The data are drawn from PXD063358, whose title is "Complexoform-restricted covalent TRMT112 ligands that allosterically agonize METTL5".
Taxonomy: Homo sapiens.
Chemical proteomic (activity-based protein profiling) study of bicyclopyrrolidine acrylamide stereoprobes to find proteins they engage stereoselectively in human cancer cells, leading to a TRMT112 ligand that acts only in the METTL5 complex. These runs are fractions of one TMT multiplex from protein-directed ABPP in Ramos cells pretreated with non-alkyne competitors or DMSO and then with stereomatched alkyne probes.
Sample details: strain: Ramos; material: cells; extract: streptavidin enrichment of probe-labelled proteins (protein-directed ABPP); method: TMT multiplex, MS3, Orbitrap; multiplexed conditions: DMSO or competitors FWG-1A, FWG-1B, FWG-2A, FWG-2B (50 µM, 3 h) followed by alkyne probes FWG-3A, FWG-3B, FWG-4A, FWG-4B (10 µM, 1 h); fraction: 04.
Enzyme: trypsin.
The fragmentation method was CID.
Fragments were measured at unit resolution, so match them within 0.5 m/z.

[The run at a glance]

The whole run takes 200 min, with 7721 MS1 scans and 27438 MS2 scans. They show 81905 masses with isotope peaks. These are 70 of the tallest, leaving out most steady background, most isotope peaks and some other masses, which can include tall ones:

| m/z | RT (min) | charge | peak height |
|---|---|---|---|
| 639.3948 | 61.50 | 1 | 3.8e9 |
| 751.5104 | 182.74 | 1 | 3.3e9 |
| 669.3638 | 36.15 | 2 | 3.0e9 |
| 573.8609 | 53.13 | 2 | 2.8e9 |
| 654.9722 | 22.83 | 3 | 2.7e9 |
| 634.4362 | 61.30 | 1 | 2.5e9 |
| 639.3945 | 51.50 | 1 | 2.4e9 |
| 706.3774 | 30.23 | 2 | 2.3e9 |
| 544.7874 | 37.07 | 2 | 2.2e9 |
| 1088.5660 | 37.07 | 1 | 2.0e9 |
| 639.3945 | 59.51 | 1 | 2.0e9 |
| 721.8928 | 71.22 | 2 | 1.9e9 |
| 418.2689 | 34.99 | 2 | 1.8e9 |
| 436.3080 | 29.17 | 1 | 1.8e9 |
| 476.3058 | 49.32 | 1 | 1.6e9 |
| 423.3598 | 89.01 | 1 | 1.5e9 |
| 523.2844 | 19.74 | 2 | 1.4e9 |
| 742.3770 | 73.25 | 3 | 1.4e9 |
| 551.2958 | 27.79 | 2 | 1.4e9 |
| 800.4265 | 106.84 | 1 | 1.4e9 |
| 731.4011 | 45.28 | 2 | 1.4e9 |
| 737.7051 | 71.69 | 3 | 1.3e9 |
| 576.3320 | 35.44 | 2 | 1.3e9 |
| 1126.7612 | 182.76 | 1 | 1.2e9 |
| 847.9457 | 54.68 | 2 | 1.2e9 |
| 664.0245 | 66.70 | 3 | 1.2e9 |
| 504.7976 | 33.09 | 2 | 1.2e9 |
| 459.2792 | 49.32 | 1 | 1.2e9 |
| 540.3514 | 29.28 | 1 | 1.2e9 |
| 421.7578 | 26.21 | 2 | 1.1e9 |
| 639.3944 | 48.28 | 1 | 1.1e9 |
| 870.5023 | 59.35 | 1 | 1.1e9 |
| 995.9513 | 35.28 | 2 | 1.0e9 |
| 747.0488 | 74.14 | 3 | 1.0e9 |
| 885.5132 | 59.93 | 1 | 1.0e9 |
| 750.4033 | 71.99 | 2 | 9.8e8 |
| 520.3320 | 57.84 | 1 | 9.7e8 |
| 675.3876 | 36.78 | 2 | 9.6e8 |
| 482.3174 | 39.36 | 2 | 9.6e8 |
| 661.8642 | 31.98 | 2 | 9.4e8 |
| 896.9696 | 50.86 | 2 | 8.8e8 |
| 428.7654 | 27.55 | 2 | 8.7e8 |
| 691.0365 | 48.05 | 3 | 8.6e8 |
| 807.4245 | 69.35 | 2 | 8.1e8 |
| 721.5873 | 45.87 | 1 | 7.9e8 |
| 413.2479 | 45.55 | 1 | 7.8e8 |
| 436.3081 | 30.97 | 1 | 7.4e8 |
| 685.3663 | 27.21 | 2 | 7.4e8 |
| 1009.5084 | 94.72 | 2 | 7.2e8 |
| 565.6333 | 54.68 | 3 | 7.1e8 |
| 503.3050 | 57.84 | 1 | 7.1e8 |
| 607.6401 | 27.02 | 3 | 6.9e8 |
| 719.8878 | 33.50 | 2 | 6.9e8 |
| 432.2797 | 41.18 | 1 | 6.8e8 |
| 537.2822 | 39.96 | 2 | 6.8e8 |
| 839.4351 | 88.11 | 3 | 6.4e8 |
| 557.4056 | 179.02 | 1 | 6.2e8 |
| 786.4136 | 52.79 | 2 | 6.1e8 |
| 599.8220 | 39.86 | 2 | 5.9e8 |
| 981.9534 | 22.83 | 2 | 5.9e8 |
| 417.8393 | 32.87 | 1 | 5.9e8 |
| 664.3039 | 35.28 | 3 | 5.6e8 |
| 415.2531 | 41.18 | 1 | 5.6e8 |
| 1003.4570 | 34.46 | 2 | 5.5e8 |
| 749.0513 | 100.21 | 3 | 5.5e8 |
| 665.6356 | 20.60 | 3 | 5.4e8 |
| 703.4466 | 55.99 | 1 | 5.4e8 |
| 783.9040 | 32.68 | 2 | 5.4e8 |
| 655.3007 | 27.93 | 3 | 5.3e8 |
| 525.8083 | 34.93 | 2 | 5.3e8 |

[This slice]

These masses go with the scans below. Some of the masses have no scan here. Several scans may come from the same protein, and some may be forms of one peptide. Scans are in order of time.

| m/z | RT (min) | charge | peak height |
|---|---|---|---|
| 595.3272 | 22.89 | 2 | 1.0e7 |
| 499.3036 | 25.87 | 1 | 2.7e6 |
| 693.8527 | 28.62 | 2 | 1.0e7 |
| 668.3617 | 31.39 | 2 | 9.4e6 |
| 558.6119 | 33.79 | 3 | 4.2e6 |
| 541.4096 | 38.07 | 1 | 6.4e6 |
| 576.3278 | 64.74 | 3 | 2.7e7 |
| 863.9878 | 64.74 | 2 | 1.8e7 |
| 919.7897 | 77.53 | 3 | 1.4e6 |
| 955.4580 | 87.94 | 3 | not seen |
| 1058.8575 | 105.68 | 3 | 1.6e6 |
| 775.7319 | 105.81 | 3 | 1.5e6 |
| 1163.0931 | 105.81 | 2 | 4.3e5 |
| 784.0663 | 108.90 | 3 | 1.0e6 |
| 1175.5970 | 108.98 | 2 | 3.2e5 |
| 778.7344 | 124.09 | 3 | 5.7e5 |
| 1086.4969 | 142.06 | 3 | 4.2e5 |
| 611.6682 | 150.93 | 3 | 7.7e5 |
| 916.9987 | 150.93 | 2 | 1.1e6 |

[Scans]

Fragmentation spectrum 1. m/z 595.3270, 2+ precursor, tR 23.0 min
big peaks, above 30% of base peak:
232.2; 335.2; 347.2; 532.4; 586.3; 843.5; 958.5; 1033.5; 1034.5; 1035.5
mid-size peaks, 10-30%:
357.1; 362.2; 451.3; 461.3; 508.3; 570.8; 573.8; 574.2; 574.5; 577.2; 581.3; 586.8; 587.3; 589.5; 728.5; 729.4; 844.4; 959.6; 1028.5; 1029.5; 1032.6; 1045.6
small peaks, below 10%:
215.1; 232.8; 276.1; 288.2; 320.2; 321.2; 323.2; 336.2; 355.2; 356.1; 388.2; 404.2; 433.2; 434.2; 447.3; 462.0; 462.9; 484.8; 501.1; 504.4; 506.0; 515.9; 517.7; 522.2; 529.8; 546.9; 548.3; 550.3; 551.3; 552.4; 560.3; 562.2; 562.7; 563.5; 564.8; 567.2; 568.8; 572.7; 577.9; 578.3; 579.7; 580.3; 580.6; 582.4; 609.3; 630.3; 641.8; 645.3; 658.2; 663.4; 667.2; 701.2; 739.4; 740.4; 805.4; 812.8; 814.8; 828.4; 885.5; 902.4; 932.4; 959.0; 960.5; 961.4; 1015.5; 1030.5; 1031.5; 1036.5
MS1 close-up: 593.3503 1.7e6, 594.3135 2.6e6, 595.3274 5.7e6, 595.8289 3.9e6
Peptide call: [TMTpro]-GVAPVDDGR
Chance of being right: 99%
Identified fragments: 958.5 is b7 | 843.5 is b6 | 232.2 is y2 | 347.2 is y3 | 532.4 is b3 | 586.3 is precursor-H2O^2 | 461.3 is b2 | 729.4 is y7 | 728.5 is b5 | 844.4 is b6+i | 362.2 is b1 | 215.1 is y2-NH3 | 433.2 is a2 | 828.4 is y8 | 1015.5 is b8 | 504.4 is a3

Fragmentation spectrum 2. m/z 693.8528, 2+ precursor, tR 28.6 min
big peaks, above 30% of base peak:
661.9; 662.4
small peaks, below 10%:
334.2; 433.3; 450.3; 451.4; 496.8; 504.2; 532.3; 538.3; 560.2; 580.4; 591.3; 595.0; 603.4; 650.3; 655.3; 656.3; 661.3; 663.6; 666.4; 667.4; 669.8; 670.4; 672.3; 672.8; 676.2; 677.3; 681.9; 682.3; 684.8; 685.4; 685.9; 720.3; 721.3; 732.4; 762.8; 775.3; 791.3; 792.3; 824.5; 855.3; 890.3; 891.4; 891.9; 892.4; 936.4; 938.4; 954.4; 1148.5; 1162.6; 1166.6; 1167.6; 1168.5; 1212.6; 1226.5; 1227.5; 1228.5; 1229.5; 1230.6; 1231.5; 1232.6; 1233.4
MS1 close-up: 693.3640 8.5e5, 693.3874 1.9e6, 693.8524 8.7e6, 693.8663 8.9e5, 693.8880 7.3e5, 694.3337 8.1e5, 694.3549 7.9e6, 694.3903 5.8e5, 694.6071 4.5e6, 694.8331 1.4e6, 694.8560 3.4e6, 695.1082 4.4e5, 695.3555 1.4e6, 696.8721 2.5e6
Peptide call: [TMTpro]-QVAEGM[Oxidation]FER
Chance of being right: 90%
Identified fragments: 732.4 is b4 | 451.4 is y3 | 684.8 is precursor-H2O^2 | 655.3 is y5 | 433.3 is b1 | 532.3 is b2 | 656.3 is y5+i

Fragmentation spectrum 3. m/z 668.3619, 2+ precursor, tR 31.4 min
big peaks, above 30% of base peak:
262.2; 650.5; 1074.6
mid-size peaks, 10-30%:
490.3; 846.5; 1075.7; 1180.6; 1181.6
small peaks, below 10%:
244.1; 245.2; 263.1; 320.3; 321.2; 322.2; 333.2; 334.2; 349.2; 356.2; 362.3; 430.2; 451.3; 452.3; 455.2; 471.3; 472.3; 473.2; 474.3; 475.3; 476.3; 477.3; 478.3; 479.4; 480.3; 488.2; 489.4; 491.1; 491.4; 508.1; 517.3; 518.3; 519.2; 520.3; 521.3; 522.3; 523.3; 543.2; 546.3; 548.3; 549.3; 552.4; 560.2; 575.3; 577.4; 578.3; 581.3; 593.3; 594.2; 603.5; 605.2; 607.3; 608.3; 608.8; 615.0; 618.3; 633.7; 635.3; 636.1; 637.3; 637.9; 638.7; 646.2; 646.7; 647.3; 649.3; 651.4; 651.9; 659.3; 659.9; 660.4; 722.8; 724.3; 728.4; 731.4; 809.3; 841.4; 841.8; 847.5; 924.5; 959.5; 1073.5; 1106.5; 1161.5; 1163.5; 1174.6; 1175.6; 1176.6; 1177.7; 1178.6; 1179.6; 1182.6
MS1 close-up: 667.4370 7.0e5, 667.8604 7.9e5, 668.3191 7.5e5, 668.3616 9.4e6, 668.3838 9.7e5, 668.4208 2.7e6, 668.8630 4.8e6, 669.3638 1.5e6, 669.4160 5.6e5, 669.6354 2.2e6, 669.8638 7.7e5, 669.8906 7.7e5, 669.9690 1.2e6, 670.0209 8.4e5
Peptide call: [TMTpro]-GQLQDLDSR
Chance of being right: 99%
Identified fragments: 1074.6 is b7 | 262.2 is y2 | 846.5 is y7 or b5 | 490.3 is y4 or b2 | 1075.7 is b7+i | 659.3 is precursor-H2O^2 | 603.5 is b3 | 959.5 is b6 | 731.4 is b4 | 1161.5 is b8 | 334.2 is a1

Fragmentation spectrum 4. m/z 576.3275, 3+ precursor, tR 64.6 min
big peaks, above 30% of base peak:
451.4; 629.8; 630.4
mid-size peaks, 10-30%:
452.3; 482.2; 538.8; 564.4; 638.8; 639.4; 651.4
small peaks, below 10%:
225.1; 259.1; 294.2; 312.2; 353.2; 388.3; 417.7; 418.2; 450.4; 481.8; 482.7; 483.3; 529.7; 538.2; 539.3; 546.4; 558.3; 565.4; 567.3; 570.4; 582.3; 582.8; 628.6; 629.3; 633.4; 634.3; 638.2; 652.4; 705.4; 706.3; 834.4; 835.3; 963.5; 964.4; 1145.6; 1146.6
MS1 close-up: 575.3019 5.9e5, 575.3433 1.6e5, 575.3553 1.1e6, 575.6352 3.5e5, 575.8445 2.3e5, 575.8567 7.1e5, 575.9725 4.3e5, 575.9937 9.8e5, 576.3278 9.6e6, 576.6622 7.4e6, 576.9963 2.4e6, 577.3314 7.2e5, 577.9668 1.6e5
Peptide call: [TMTpro]-AEEAEELSIK[TMTpro]
Chance of being right: 99%
Identified fragments: 451.4 is y1 | 629.8 is b9-H2O^2 | 638.8 is b9^2 | 564.4 is y2 | 538.8 is b7^2 | 482.2 is b6^2 | 651.4 is y3 | 452.3 is y1+i | 963.5 is b6 | 834.4 is b5 | 582.3 is b8^2 | 1145.6 is b8-H2O | 417.7 is b5^2 | 705.4 is b4 | 565.4 is y2+i | 964.4 is b6+i | 570.4 is precursor-H2O^3 | 652.4 is y3+i | 634.3 is b3 | 1146.6 is b8-H2O+i | 835.3 is b5+i | 706.3 is b4+i

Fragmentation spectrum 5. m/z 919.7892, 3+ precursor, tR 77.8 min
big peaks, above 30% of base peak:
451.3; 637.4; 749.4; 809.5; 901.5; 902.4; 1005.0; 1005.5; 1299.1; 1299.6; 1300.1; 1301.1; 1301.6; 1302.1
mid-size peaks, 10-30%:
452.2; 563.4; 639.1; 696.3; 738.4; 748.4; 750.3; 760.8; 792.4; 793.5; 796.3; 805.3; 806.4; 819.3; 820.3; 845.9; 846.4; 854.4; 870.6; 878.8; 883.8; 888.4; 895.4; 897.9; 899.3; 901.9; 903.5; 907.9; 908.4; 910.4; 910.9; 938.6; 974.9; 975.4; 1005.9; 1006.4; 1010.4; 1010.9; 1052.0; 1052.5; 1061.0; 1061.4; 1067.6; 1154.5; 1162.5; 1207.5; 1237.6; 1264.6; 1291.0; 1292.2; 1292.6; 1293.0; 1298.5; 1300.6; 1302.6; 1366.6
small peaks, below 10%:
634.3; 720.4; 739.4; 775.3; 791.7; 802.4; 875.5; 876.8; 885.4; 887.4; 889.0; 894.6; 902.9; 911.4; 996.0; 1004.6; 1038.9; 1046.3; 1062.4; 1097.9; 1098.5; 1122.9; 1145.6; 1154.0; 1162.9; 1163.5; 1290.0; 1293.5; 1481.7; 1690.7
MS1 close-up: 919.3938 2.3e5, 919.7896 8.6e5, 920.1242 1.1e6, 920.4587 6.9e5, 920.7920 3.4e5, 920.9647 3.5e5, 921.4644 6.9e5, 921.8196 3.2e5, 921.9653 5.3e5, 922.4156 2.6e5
Peptide call: [TMTpro]-EEADAWNRDEAVEEATWK[TMTpro]
Chance of being right: 99%
Identified fragments: 749.4 is b4 | 1005.0 is y14^2 | 637.4 is y2 | 901.5 is b13-H2O^2 | 809.5 is y4 | 451.3 is y1 | 1010.4 is b15^2 | 910.9 is b13^2 | 1061.0 is b16^2 | 738.4 is y3 | 974.9 is b14^2 | 696.3 is b9^2 | 938.6 is y5 | 845.9 is b12^2 | 792.4 is a5 or y4-NH3 | 820.3 is b5 | 750.3 is b4+i | 760.8 is b10^2 | 1052.0 is b16-H2O^2 | 1067.6 is y6 | 819.3 is y11^2 | 639.1 is b8^2 | 1162.5 is y17^2 | 1237.6 is y8 | 452.2 is y1+i | 563.4 is b2 | 1366.6 is y9 | 796.3 is b11^2 | 1154.0 is b17^2 | 802.4 is b5-H2O | 1097.9 is y16^2 | 739.4 is y3+i | 634.3 is b3 | 996.0 is y14-H2O^2 | 876.8 is y12^2 | 1690.7 is b12 | 720.4 is y3-H2O | 1481.7 is y10

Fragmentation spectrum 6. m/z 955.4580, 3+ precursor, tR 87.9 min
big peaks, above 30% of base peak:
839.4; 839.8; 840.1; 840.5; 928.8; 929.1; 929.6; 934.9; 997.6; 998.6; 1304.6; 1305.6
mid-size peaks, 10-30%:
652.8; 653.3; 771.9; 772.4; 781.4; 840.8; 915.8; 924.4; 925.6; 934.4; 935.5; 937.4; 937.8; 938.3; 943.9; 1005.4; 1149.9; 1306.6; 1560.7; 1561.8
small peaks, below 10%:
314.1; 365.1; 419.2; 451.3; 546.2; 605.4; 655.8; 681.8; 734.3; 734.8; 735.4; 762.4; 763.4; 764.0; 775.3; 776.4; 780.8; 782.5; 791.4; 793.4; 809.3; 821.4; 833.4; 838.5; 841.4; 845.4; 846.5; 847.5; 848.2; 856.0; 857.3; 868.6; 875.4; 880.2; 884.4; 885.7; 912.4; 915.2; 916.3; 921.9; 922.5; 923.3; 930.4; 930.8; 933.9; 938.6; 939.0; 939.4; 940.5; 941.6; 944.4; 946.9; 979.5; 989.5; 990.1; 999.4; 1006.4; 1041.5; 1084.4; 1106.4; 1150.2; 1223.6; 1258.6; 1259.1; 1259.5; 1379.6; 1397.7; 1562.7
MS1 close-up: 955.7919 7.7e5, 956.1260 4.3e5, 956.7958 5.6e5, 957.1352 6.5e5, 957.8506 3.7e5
Peptide call: [TMTpro]-LTYVSEPESSYPTTATDDALEDR
Chance of being right: 99%
Identified fragments: 997.6 is b6 | 1304.6 is y12 | 1305.6 is y12+i | 998.6 is b6+i | 934.4 is y8 | 781.4 is b4 | 771.9 is b11-H2O^2 | 653.3 is y12^2 | 1560.7 is b11 | 1561.8 is b11+i | 925.6 is y17-H2O^2 | 1005.4 is y9 | 734.8 is y13^2 | 833.4 is y7 | 1006.4 is y9+i | 868.6 is b5 | 782.5 is b4+i | 1379.6 is b10-H2O | 1106.4 is y10 | 821.4 is y15^2 | 419.2 is y3 | 979.5 is b6-H2O | 1397.7 is b10

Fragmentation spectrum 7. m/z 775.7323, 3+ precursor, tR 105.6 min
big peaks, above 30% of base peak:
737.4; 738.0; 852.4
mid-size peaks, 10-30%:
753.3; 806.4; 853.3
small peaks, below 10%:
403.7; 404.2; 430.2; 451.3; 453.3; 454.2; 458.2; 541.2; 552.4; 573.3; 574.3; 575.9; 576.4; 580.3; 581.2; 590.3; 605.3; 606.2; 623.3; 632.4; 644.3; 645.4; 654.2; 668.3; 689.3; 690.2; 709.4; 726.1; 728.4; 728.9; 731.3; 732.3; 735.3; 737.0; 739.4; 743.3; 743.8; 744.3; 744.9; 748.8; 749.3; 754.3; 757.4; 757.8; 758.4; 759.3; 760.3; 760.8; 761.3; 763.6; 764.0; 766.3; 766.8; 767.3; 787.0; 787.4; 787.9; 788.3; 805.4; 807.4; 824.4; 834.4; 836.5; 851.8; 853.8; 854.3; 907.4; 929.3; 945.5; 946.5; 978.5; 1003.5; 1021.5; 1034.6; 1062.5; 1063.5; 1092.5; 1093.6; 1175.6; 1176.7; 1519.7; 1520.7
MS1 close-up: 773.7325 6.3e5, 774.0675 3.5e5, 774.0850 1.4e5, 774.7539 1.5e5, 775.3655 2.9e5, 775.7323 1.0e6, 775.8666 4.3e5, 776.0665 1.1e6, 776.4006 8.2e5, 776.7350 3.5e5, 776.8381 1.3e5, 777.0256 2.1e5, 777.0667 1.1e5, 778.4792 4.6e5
Peptide call: YDDM[Oxidation]LVVPIIENTPEEK[TMTpro]
Chance of being right: 99%
Identified fragments: 737.4 is y10^2 | 852.4 is b7 | 753.3 is b6 | 853.3 is b7+i | 806.4 is y4 | 787.0 is y11^2 | 754.3 is b6+i | 728.4 is y10-H2O^2 | 451.3 is y1 | 834.4 is b7-H2O | 632.4 is y8^2 | 403.7 is y4^2 | 760.3 is b13^2 | 1175.6 is b10 | 1062.5 is b9 | 807.4 is y4+i | 575.9 is y7^2 | 907.4 is y5 | 580.3 is y2 | 1063.5 is b9+i | 1176.7 is b10+i | 581.2 is y2+i

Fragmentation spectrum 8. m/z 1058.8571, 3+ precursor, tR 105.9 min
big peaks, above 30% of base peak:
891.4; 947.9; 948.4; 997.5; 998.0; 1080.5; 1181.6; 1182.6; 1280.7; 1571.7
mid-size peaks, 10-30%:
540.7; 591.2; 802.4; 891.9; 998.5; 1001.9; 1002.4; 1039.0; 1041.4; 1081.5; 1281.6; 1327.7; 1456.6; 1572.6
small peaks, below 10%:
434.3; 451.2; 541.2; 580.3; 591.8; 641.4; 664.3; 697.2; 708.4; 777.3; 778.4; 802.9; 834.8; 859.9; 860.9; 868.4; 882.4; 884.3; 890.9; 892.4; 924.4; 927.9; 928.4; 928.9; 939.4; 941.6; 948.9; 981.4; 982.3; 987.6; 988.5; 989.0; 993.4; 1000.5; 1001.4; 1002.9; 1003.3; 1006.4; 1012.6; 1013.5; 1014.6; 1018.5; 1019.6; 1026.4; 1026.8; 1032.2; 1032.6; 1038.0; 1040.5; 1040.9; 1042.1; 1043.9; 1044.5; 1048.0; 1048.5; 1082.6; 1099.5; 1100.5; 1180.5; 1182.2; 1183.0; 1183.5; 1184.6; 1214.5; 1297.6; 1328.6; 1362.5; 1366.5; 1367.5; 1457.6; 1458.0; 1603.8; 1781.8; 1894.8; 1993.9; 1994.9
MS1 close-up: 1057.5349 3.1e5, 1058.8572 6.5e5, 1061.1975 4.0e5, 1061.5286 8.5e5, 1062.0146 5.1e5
Peptide call: [TMTpro]-ESSFEESNIEDPLIVTPDC[Carbamidomethyl]QEK[TMTpro]
Chance of being right: 99%
Identified fragments: 1181.6 is y7 | 1080.5 is y6 | 947.9 is b14^2 | 1280.7 is y8 | 1571.7 is b11 | 997.5 is b15^2 | 891.4 is b13^2 | 1572.6 is b11+i | 1456.6 is b10 | 591.2 is y7^2 or b3-NH3 | 1281.6 is y8+i | 802.4 is y11^2 | 540.7 is y6^2 | 1327.7 is b9 or y20^2 | 1039.0 is b16-H2O^2 | 1457.6 is b10+i | 1993.9 is b15 | 1013.5 is b6 | 1894.8 is b14 | 1048.0 is b16^2 | 988.5 is b15-H2O^2 | 884.3 is b5 | 1014.6 is b6+i | 1781.8 is b13 | 1214.5 is b8 | 924.4 is y13^2 | 868.4 is y4 | 1603.8 is y11 | 1994.9 is b15+i | 708.4 is y3 | 1038.0 is y15^2

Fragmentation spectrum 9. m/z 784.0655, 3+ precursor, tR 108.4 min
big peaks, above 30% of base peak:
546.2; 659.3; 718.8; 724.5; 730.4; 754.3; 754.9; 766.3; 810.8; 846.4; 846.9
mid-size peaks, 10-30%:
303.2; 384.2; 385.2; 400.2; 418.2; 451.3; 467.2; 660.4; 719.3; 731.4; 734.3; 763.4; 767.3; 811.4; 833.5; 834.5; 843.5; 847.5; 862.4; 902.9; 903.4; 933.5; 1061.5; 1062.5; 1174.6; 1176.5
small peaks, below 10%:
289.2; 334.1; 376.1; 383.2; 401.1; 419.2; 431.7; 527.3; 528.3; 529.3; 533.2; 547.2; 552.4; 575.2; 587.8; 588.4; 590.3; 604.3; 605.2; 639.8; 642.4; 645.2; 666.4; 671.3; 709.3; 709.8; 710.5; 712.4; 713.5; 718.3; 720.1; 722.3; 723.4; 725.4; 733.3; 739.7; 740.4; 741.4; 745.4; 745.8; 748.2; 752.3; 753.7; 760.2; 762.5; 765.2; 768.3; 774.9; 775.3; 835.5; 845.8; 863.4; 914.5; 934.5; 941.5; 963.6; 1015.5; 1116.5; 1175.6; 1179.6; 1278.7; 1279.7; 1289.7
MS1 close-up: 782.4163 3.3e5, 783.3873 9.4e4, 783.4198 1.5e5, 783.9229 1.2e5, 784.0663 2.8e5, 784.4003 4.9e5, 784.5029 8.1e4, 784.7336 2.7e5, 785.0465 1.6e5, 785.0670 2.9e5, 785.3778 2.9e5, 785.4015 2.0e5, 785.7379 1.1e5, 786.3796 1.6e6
Peptide call: [TMTpro]-DVDEVAQLDM[Oxidation]ALALQDQR
Chance of being right: 99%
Identified fragments: 846.4 is b13^2 | 730.4 is y6 | 754.3 is b11^2 | 546.2 is y4 | 659.3 is y5 | 810.8 is b12^2 | 718.8 is b10^2 | 902.9 is b14^2 | 1061.5 is y9 or b7 | 418.2 is y3 | 862.4 is b5 | 933.5 is b6 | 843.5 is y7 | 303.2 is y2 | 731.4 is y6+i | 1174.6 is b8 | 763.4 is b4 | 400.2 is y3-H2O | 660.4 is y5+i | 1176.5 is y10 | 914.5 is y8 | 587.8 is b8^2 | 712.4 is y6-H2O | 1015.5 is b16-H2O^2 | 547.2 is y4+i | 934.5 is b6+i | 528.3 is y4-H2O | 863.4 is b5+i | 1175.6 is b8+i | 419.2 is y3+i

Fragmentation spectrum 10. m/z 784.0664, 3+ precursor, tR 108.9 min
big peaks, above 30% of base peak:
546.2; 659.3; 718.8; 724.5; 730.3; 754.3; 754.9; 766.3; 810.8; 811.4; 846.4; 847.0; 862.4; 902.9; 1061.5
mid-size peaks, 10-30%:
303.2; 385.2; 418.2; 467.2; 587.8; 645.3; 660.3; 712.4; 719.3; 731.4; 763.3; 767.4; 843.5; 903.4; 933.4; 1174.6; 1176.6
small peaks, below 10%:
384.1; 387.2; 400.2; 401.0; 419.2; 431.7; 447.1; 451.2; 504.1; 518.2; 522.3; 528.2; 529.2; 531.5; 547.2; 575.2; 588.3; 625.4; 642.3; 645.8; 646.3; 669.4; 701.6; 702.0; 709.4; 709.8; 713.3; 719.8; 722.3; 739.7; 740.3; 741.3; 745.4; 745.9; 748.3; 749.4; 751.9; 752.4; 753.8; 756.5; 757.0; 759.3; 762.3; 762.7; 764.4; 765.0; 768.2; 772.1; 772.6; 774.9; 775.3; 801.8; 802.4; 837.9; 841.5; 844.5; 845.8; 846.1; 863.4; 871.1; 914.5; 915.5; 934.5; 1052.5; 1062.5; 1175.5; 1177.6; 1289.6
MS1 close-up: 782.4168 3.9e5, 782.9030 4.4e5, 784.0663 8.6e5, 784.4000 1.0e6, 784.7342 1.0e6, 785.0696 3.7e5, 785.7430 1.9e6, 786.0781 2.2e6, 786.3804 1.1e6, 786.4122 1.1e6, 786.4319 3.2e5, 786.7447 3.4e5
Same precursor as scan 9. Shared peaks include that scan's y2, y3, y4, y5, y6, y7, y8 and y10.
Peptide call: [TMTpro]-DVDEVAQLDM[Oxidation]ALALQDQR
Chance of being right: 99%
Identified fragments: 846.4 is b13^2 | 754.3 is b11^2 | 546.2 is y4 | 730.3 is y6 | 659.3 is y5 | 810.8 is b12^2 | 902.9 is b14^2 | 718.8 is b10^2 | 862.4 is b5 | 1061.5 is y9 or b7 | 418.2 is y3 | 933.4 is b6 | 303.2 is y2 | 843.5 is y7 | 763.3 is b4 | 731.4 is y6+i | 1174.6 is b8 | 660.3 is y5+i | 712.4 is y6-H2O | 587.8 is b8^2 | 645.3 is y11^2 or b9^2 | 1176.6 is y10 | 914.5 is y8 | 863.4 is b5+i | 547.2 is y4+i | 1175.5 is b8+i | 400.2 is y3-H2O | 1289.6 is y11 or b9 | 764.4 is b4+i | 709.4 is y12^2 | 529.2 is y4-NH3 | 642.3 is y5-NH3 | 1177.6 is y10+i | 528.2 is y4-H2O | 934.5 is b6+i | 419.2 is y3+i

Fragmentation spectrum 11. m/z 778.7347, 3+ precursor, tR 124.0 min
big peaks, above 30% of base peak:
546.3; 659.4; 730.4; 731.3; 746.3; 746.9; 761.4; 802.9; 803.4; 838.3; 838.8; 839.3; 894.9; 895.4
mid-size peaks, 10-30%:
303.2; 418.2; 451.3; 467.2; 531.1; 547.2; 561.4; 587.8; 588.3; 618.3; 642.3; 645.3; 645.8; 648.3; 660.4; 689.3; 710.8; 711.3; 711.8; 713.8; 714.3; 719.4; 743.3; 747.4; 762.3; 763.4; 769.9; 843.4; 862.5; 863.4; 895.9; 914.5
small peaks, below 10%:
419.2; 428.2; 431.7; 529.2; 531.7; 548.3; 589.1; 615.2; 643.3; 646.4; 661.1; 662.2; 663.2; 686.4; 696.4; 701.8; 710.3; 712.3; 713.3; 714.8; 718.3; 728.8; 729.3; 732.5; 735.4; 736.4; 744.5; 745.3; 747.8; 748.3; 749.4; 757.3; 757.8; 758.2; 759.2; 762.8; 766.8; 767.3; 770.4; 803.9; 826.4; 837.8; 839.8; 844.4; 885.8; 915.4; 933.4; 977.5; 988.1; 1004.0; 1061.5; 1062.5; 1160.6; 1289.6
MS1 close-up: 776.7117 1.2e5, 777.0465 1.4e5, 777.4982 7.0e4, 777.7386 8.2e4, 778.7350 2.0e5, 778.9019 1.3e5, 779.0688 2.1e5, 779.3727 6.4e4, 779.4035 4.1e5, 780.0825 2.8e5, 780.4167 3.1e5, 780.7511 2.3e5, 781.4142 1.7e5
Relative to scan 9, the neutral mass is about 15.99 Da lighter. Recurring here: that scan's b6, y2, y3, y4, y5, y6, y7 and y8. Moved by the same mass, divided by the ion's charge: that scan's b10^2 to 710.8, b11^2 to 746.3, b12^2 to 802.9, b13^2 to 838.8, b14^2 to 894.9.
Peptide call: [TMTpro]-DVDEVAQLDMALALQDQR
Chance of being right: 99%
Identified fragments: 838.8 is b13^2 | 746.3 is b11^2 | 659.4 is y5 | 546.3 is y4 | 730.4 is y6 | 802.9 is b12^2 | 894.9 is b14^2 | 731.3 is y6+i | 645.3 is b9^2 | 418.2 is y3 | 660.4 is y5+i | 710.8 is b10^2 | 843.4 is y7 | 303.2 is y2 | 862.5 is b5 | 547.2 is y4+i | 914.5 is y8 | 642.3 is y5-NH3 | 863.4 is b5+i | 933.4 is b6 | 1160.6 is y10 | 1061.5 is b7 | 419.2 is y3+i | 643.3 is y5-NH3+i | 1062.5 is b7+i | 1289.6 is b9 | 826.4 is y7-NH3

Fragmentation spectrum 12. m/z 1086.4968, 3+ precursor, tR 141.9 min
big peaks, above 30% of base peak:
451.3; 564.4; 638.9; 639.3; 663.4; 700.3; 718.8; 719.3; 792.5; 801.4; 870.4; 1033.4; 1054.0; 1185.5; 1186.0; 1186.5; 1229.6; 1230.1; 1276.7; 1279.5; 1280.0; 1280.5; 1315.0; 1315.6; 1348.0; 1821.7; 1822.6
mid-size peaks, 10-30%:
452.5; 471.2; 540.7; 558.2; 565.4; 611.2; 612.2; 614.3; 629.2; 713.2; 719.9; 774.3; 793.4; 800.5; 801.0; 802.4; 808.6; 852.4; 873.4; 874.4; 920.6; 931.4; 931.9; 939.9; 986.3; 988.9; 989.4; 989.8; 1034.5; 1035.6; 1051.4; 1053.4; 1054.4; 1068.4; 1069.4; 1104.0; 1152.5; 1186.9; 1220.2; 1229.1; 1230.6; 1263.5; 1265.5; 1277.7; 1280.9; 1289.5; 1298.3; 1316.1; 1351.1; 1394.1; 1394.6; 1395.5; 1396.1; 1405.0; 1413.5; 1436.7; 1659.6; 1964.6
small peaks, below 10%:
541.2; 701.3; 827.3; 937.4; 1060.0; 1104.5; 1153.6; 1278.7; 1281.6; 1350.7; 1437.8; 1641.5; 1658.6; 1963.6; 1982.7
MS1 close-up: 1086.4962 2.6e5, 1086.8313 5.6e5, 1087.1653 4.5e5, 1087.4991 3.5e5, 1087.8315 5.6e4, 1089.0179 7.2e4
Peptide call: [Acetyl]-AEDLSAATSYTEDDFYC[Carbamidomethyl]PVC[Carbamidomethyl]QEVLK[TMTpro]
Chance of being right: 99%
Identified fragments: 564.4 is y2 | 1186.0 is y16^2 | 451.3 is y1 | 1229.6 is y17^2 | 1280.0 is y18^2 | 718.8 is y9^2 | 1033.4 is b10-H2O | 638.9 is y8^2 | 1276.7 is y8 | 700.3 is b7 | 870.4 is b9-H2O | 1821.7 is b16 | 801.4 is b8 | 792.5 is y4 | 1054.0 is y14^2 | 663.4 is y3 | 1315.0 is y19^2 | 1822.6 is b16+i | 1348.0 is b23^2 | 1034.5 is b10-H2O+i | 1263.5 is b12-H2O | 611.2 is b6-H2O | 931.4 is y12^2 | 1277.7 is y8+i | 471.2 is b4 | 452.5 is y1+i | 1152.5 is b11 | 988.9 is y13^2 | 629.2 is b6 | 565.4 is y2+i | 558.2 is b5 | 1104.0 is y15^2 | 793.4 is y4+i | 1351.1 is y20^2 | 920.6 is y5 | 800.5 is y10^2 | 1394.6 is y21^2 | 1220.2 is y17-H2O^2 | 1051.4 is b10 | 1659.6 is b15+i | 1436.7 is y9 | 1298.3 is b22^2 | 1658.6 is b15 | 701.3 is b7+i | 1437.8 is y9+i | 1153.6 is b11+i

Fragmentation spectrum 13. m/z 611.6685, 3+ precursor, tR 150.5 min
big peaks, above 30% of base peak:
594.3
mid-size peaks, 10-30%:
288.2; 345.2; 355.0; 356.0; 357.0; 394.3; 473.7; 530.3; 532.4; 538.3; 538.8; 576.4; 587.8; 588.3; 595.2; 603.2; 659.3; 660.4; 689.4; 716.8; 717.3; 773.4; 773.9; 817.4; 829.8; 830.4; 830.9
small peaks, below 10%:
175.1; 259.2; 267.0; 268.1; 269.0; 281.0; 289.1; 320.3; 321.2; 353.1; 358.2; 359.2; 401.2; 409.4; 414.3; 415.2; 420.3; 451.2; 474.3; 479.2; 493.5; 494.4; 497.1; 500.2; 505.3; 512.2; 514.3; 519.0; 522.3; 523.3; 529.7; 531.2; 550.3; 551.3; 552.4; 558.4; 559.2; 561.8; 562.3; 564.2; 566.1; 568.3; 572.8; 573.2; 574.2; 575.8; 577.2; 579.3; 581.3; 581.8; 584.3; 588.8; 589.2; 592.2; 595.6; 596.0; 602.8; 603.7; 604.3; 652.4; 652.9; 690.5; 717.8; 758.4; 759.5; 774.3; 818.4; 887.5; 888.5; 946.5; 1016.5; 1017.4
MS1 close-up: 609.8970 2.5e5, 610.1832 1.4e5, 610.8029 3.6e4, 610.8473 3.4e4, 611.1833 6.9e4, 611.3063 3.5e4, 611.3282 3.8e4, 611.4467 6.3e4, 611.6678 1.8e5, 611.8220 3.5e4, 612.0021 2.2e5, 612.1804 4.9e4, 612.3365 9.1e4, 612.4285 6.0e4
Peptide call: [TMTpro]-AEALQEEVEELLR
Chance of being right: 90%
Identified fragments: 773.4 is b11^2 | 576.4 is b3 | 538.3 is b7^2 | 829.8 is b12^2 | 659.3 is y5 | 587.8 is b8^2 | 288.2 is y2 | 717.3 is b10^2 | 473.7 is b6^2 | 530.3 is y4 | 660.4 is y5+i | 817.4 is b5 | 689.4 is b4 | 758.4 is y6 | 577.2 is b3+i | 401.2 is y3 | 1016.5 is y8 | 572.8 is y9^2 | 690.5 is b4+i | 887.5 is y7 | 1017.4 is y8+i | 175.1 is y1 | 531.2 is y4+i | 818.4 is b5+i | 505.3 is b2 | 946.5 is b6

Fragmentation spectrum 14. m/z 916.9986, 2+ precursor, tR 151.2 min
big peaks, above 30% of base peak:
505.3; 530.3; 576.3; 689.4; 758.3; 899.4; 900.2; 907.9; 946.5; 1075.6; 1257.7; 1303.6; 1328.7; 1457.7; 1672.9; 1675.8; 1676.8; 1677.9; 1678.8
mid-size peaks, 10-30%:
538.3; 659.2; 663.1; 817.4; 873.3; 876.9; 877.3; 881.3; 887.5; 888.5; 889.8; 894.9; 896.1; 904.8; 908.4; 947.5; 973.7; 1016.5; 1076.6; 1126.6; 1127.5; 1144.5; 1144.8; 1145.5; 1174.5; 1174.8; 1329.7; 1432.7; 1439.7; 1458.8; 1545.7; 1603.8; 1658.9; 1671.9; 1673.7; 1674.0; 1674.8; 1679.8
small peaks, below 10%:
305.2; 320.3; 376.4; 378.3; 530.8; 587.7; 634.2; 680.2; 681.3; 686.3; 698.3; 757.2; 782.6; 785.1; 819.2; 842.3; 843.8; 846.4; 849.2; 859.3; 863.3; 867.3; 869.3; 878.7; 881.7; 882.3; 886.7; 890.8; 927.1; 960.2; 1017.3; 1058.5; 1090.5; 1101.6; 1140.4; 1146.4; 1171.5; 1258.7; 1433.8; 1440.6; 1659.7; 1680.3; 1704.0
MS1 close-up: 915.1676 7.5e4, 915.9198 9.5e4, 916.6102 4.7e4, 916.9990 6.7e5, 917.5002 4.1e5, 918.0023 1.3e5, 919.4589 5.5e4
Same neutral mass as scan 13, at another charge. The peaks in common include scan 13's b4, b5, b6, y4, y5, y6, y7 and y8.
Peptide call: [TMTpro]-AEALQEEVEELLR
Chance of being right: 99%
Identified fragments: 1457.7 is y12 | 689.4 is b4 | 758.3 is y6 | 1257.7 is y10 | 1328.7 is y11 | 1303.6 is b9 | 505.3 is b2 | 907.9 is precursor-H2O^2 | 530.3 is y4 | 1075.6 is b7 | 576.3 is b3 | 946.5 is b6 | 887.5 is y7 | 1016.5 is y8 | 817.4 is b5 | 1432.7 is b10 | 1144.5 is y9 | 1076.6 is b7+i | 1458.8 is y12+i | 1126.6 is y9-H2O | 947.5 is b6+i | 1329.7 is y11+i | 1439.7 is y12-H2O | 1174.5 is b8 | 1545.7 is b11 | 659.2 is y5 | 888.5 is y7+i | 1658.9 is b12 | 376.4 is b1 | 1017.3 is y8+i | 1258.7 is y10+i | 1058.5 is b7-NH3 | 1433.8 is b10+i | 869.3 is y7-H2O

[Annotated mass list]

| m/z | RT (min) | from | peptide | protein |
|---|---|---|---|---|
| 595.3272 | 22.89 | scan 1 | [TMTpro]-GVAPVDDGR | MASTL |
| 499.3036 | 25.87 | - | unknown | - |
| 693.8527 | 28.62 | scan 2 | [TMTpro]-QVAEGM[Oxidation]FER | NUGGC |
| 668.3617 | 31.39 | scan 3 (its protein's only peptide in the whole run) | [TMTpro]-GQLQDLDSR | RASAL3 (rests on one peptide) |
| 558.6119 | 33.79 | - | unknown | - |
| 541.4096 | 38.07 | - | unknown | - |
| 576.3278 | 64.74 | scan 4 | [TMTpro]-AEEAEELSIK[TMTpro] | NUGGC |
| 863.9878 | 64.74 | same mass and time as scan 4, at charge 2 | [TMTpro]-AEEAEELSIK[TMTpro] | NUGGC |
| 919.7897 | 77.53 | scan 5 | [TMTpro]-EEADAWNRDEAVEEATWK[TMTpro] | NUGGC |
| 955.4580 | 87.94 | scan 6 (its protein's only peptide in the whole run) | [TMTpro]-LTYVSEPESSYPTTATDDALEDR | CEP192 (rests on one peptide) |
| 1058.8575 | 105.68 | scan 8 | [TMTpro]-ESSFEESNIEDPLIVTPDC[Carbamidomethyl]QEK[TMTpro] | MASTL |
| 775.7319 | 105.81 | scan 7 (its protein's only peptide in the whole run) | YDDM[Oxidation]LVVPIIENTPEEK[TMTpro] | APIP (rests on one peptide) |
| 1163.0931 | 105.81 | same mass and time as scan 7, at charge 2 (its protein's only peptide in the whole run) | YDDM[Oxidation]LVVPIIENTPEEK[TMTpro] | APIP (rests on one peptide) |
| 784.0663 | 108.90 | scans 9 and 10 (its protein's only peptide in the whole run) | [TMTpro]-DVDEVAQLDM[Oxidation]ALALQDQR | FBXO30 (rests on one peptide) |
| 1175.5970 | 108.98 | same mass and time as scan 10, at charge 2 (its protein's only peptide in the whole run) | [TMTpro]-DVDEVAQLDM[Oxidation]ALALQDQR | FBXO30 (rests on one peptide) |
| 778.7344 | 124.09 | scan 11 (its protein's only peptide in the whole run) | [TMTpro]-DVDEVAQLDMALALQDQR | FBXO30 (rests on one peptide) |
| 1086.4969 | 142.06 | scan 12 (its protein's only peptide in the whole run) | [Acetyl]-AEDLSAATSYTEDDFYC[Carbamidomethyl]PVC[Carbamidomethyl]QEVLK[TMTpro] | RNF138 (rests on one peptide) |
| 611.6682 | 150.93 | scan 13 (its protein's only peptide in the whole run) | [TMTpro]-AEALQEEVEELLR | HELQ (rests on one peptide) |
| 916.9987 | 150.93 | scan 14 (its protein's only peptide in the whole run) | [TMTpro]-AEALQEEVEELLR | HELQ (rests on one peptide) |

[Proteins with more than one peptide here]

- Scans 1 and 8: 2 peptides of Serine/threonine-protein kinase greatwall (MASTL, Q96GX5). These scans cover residues 596-617 and 729-737 of its 879 residues.
- Scans 2, 4 and 5: 3 peptides of Nuclear GTPase SLIP-GC (NUGGC, Q68CJ6). These scans cover residues 182-199, 235-244 and 697-705 of its 796 residues.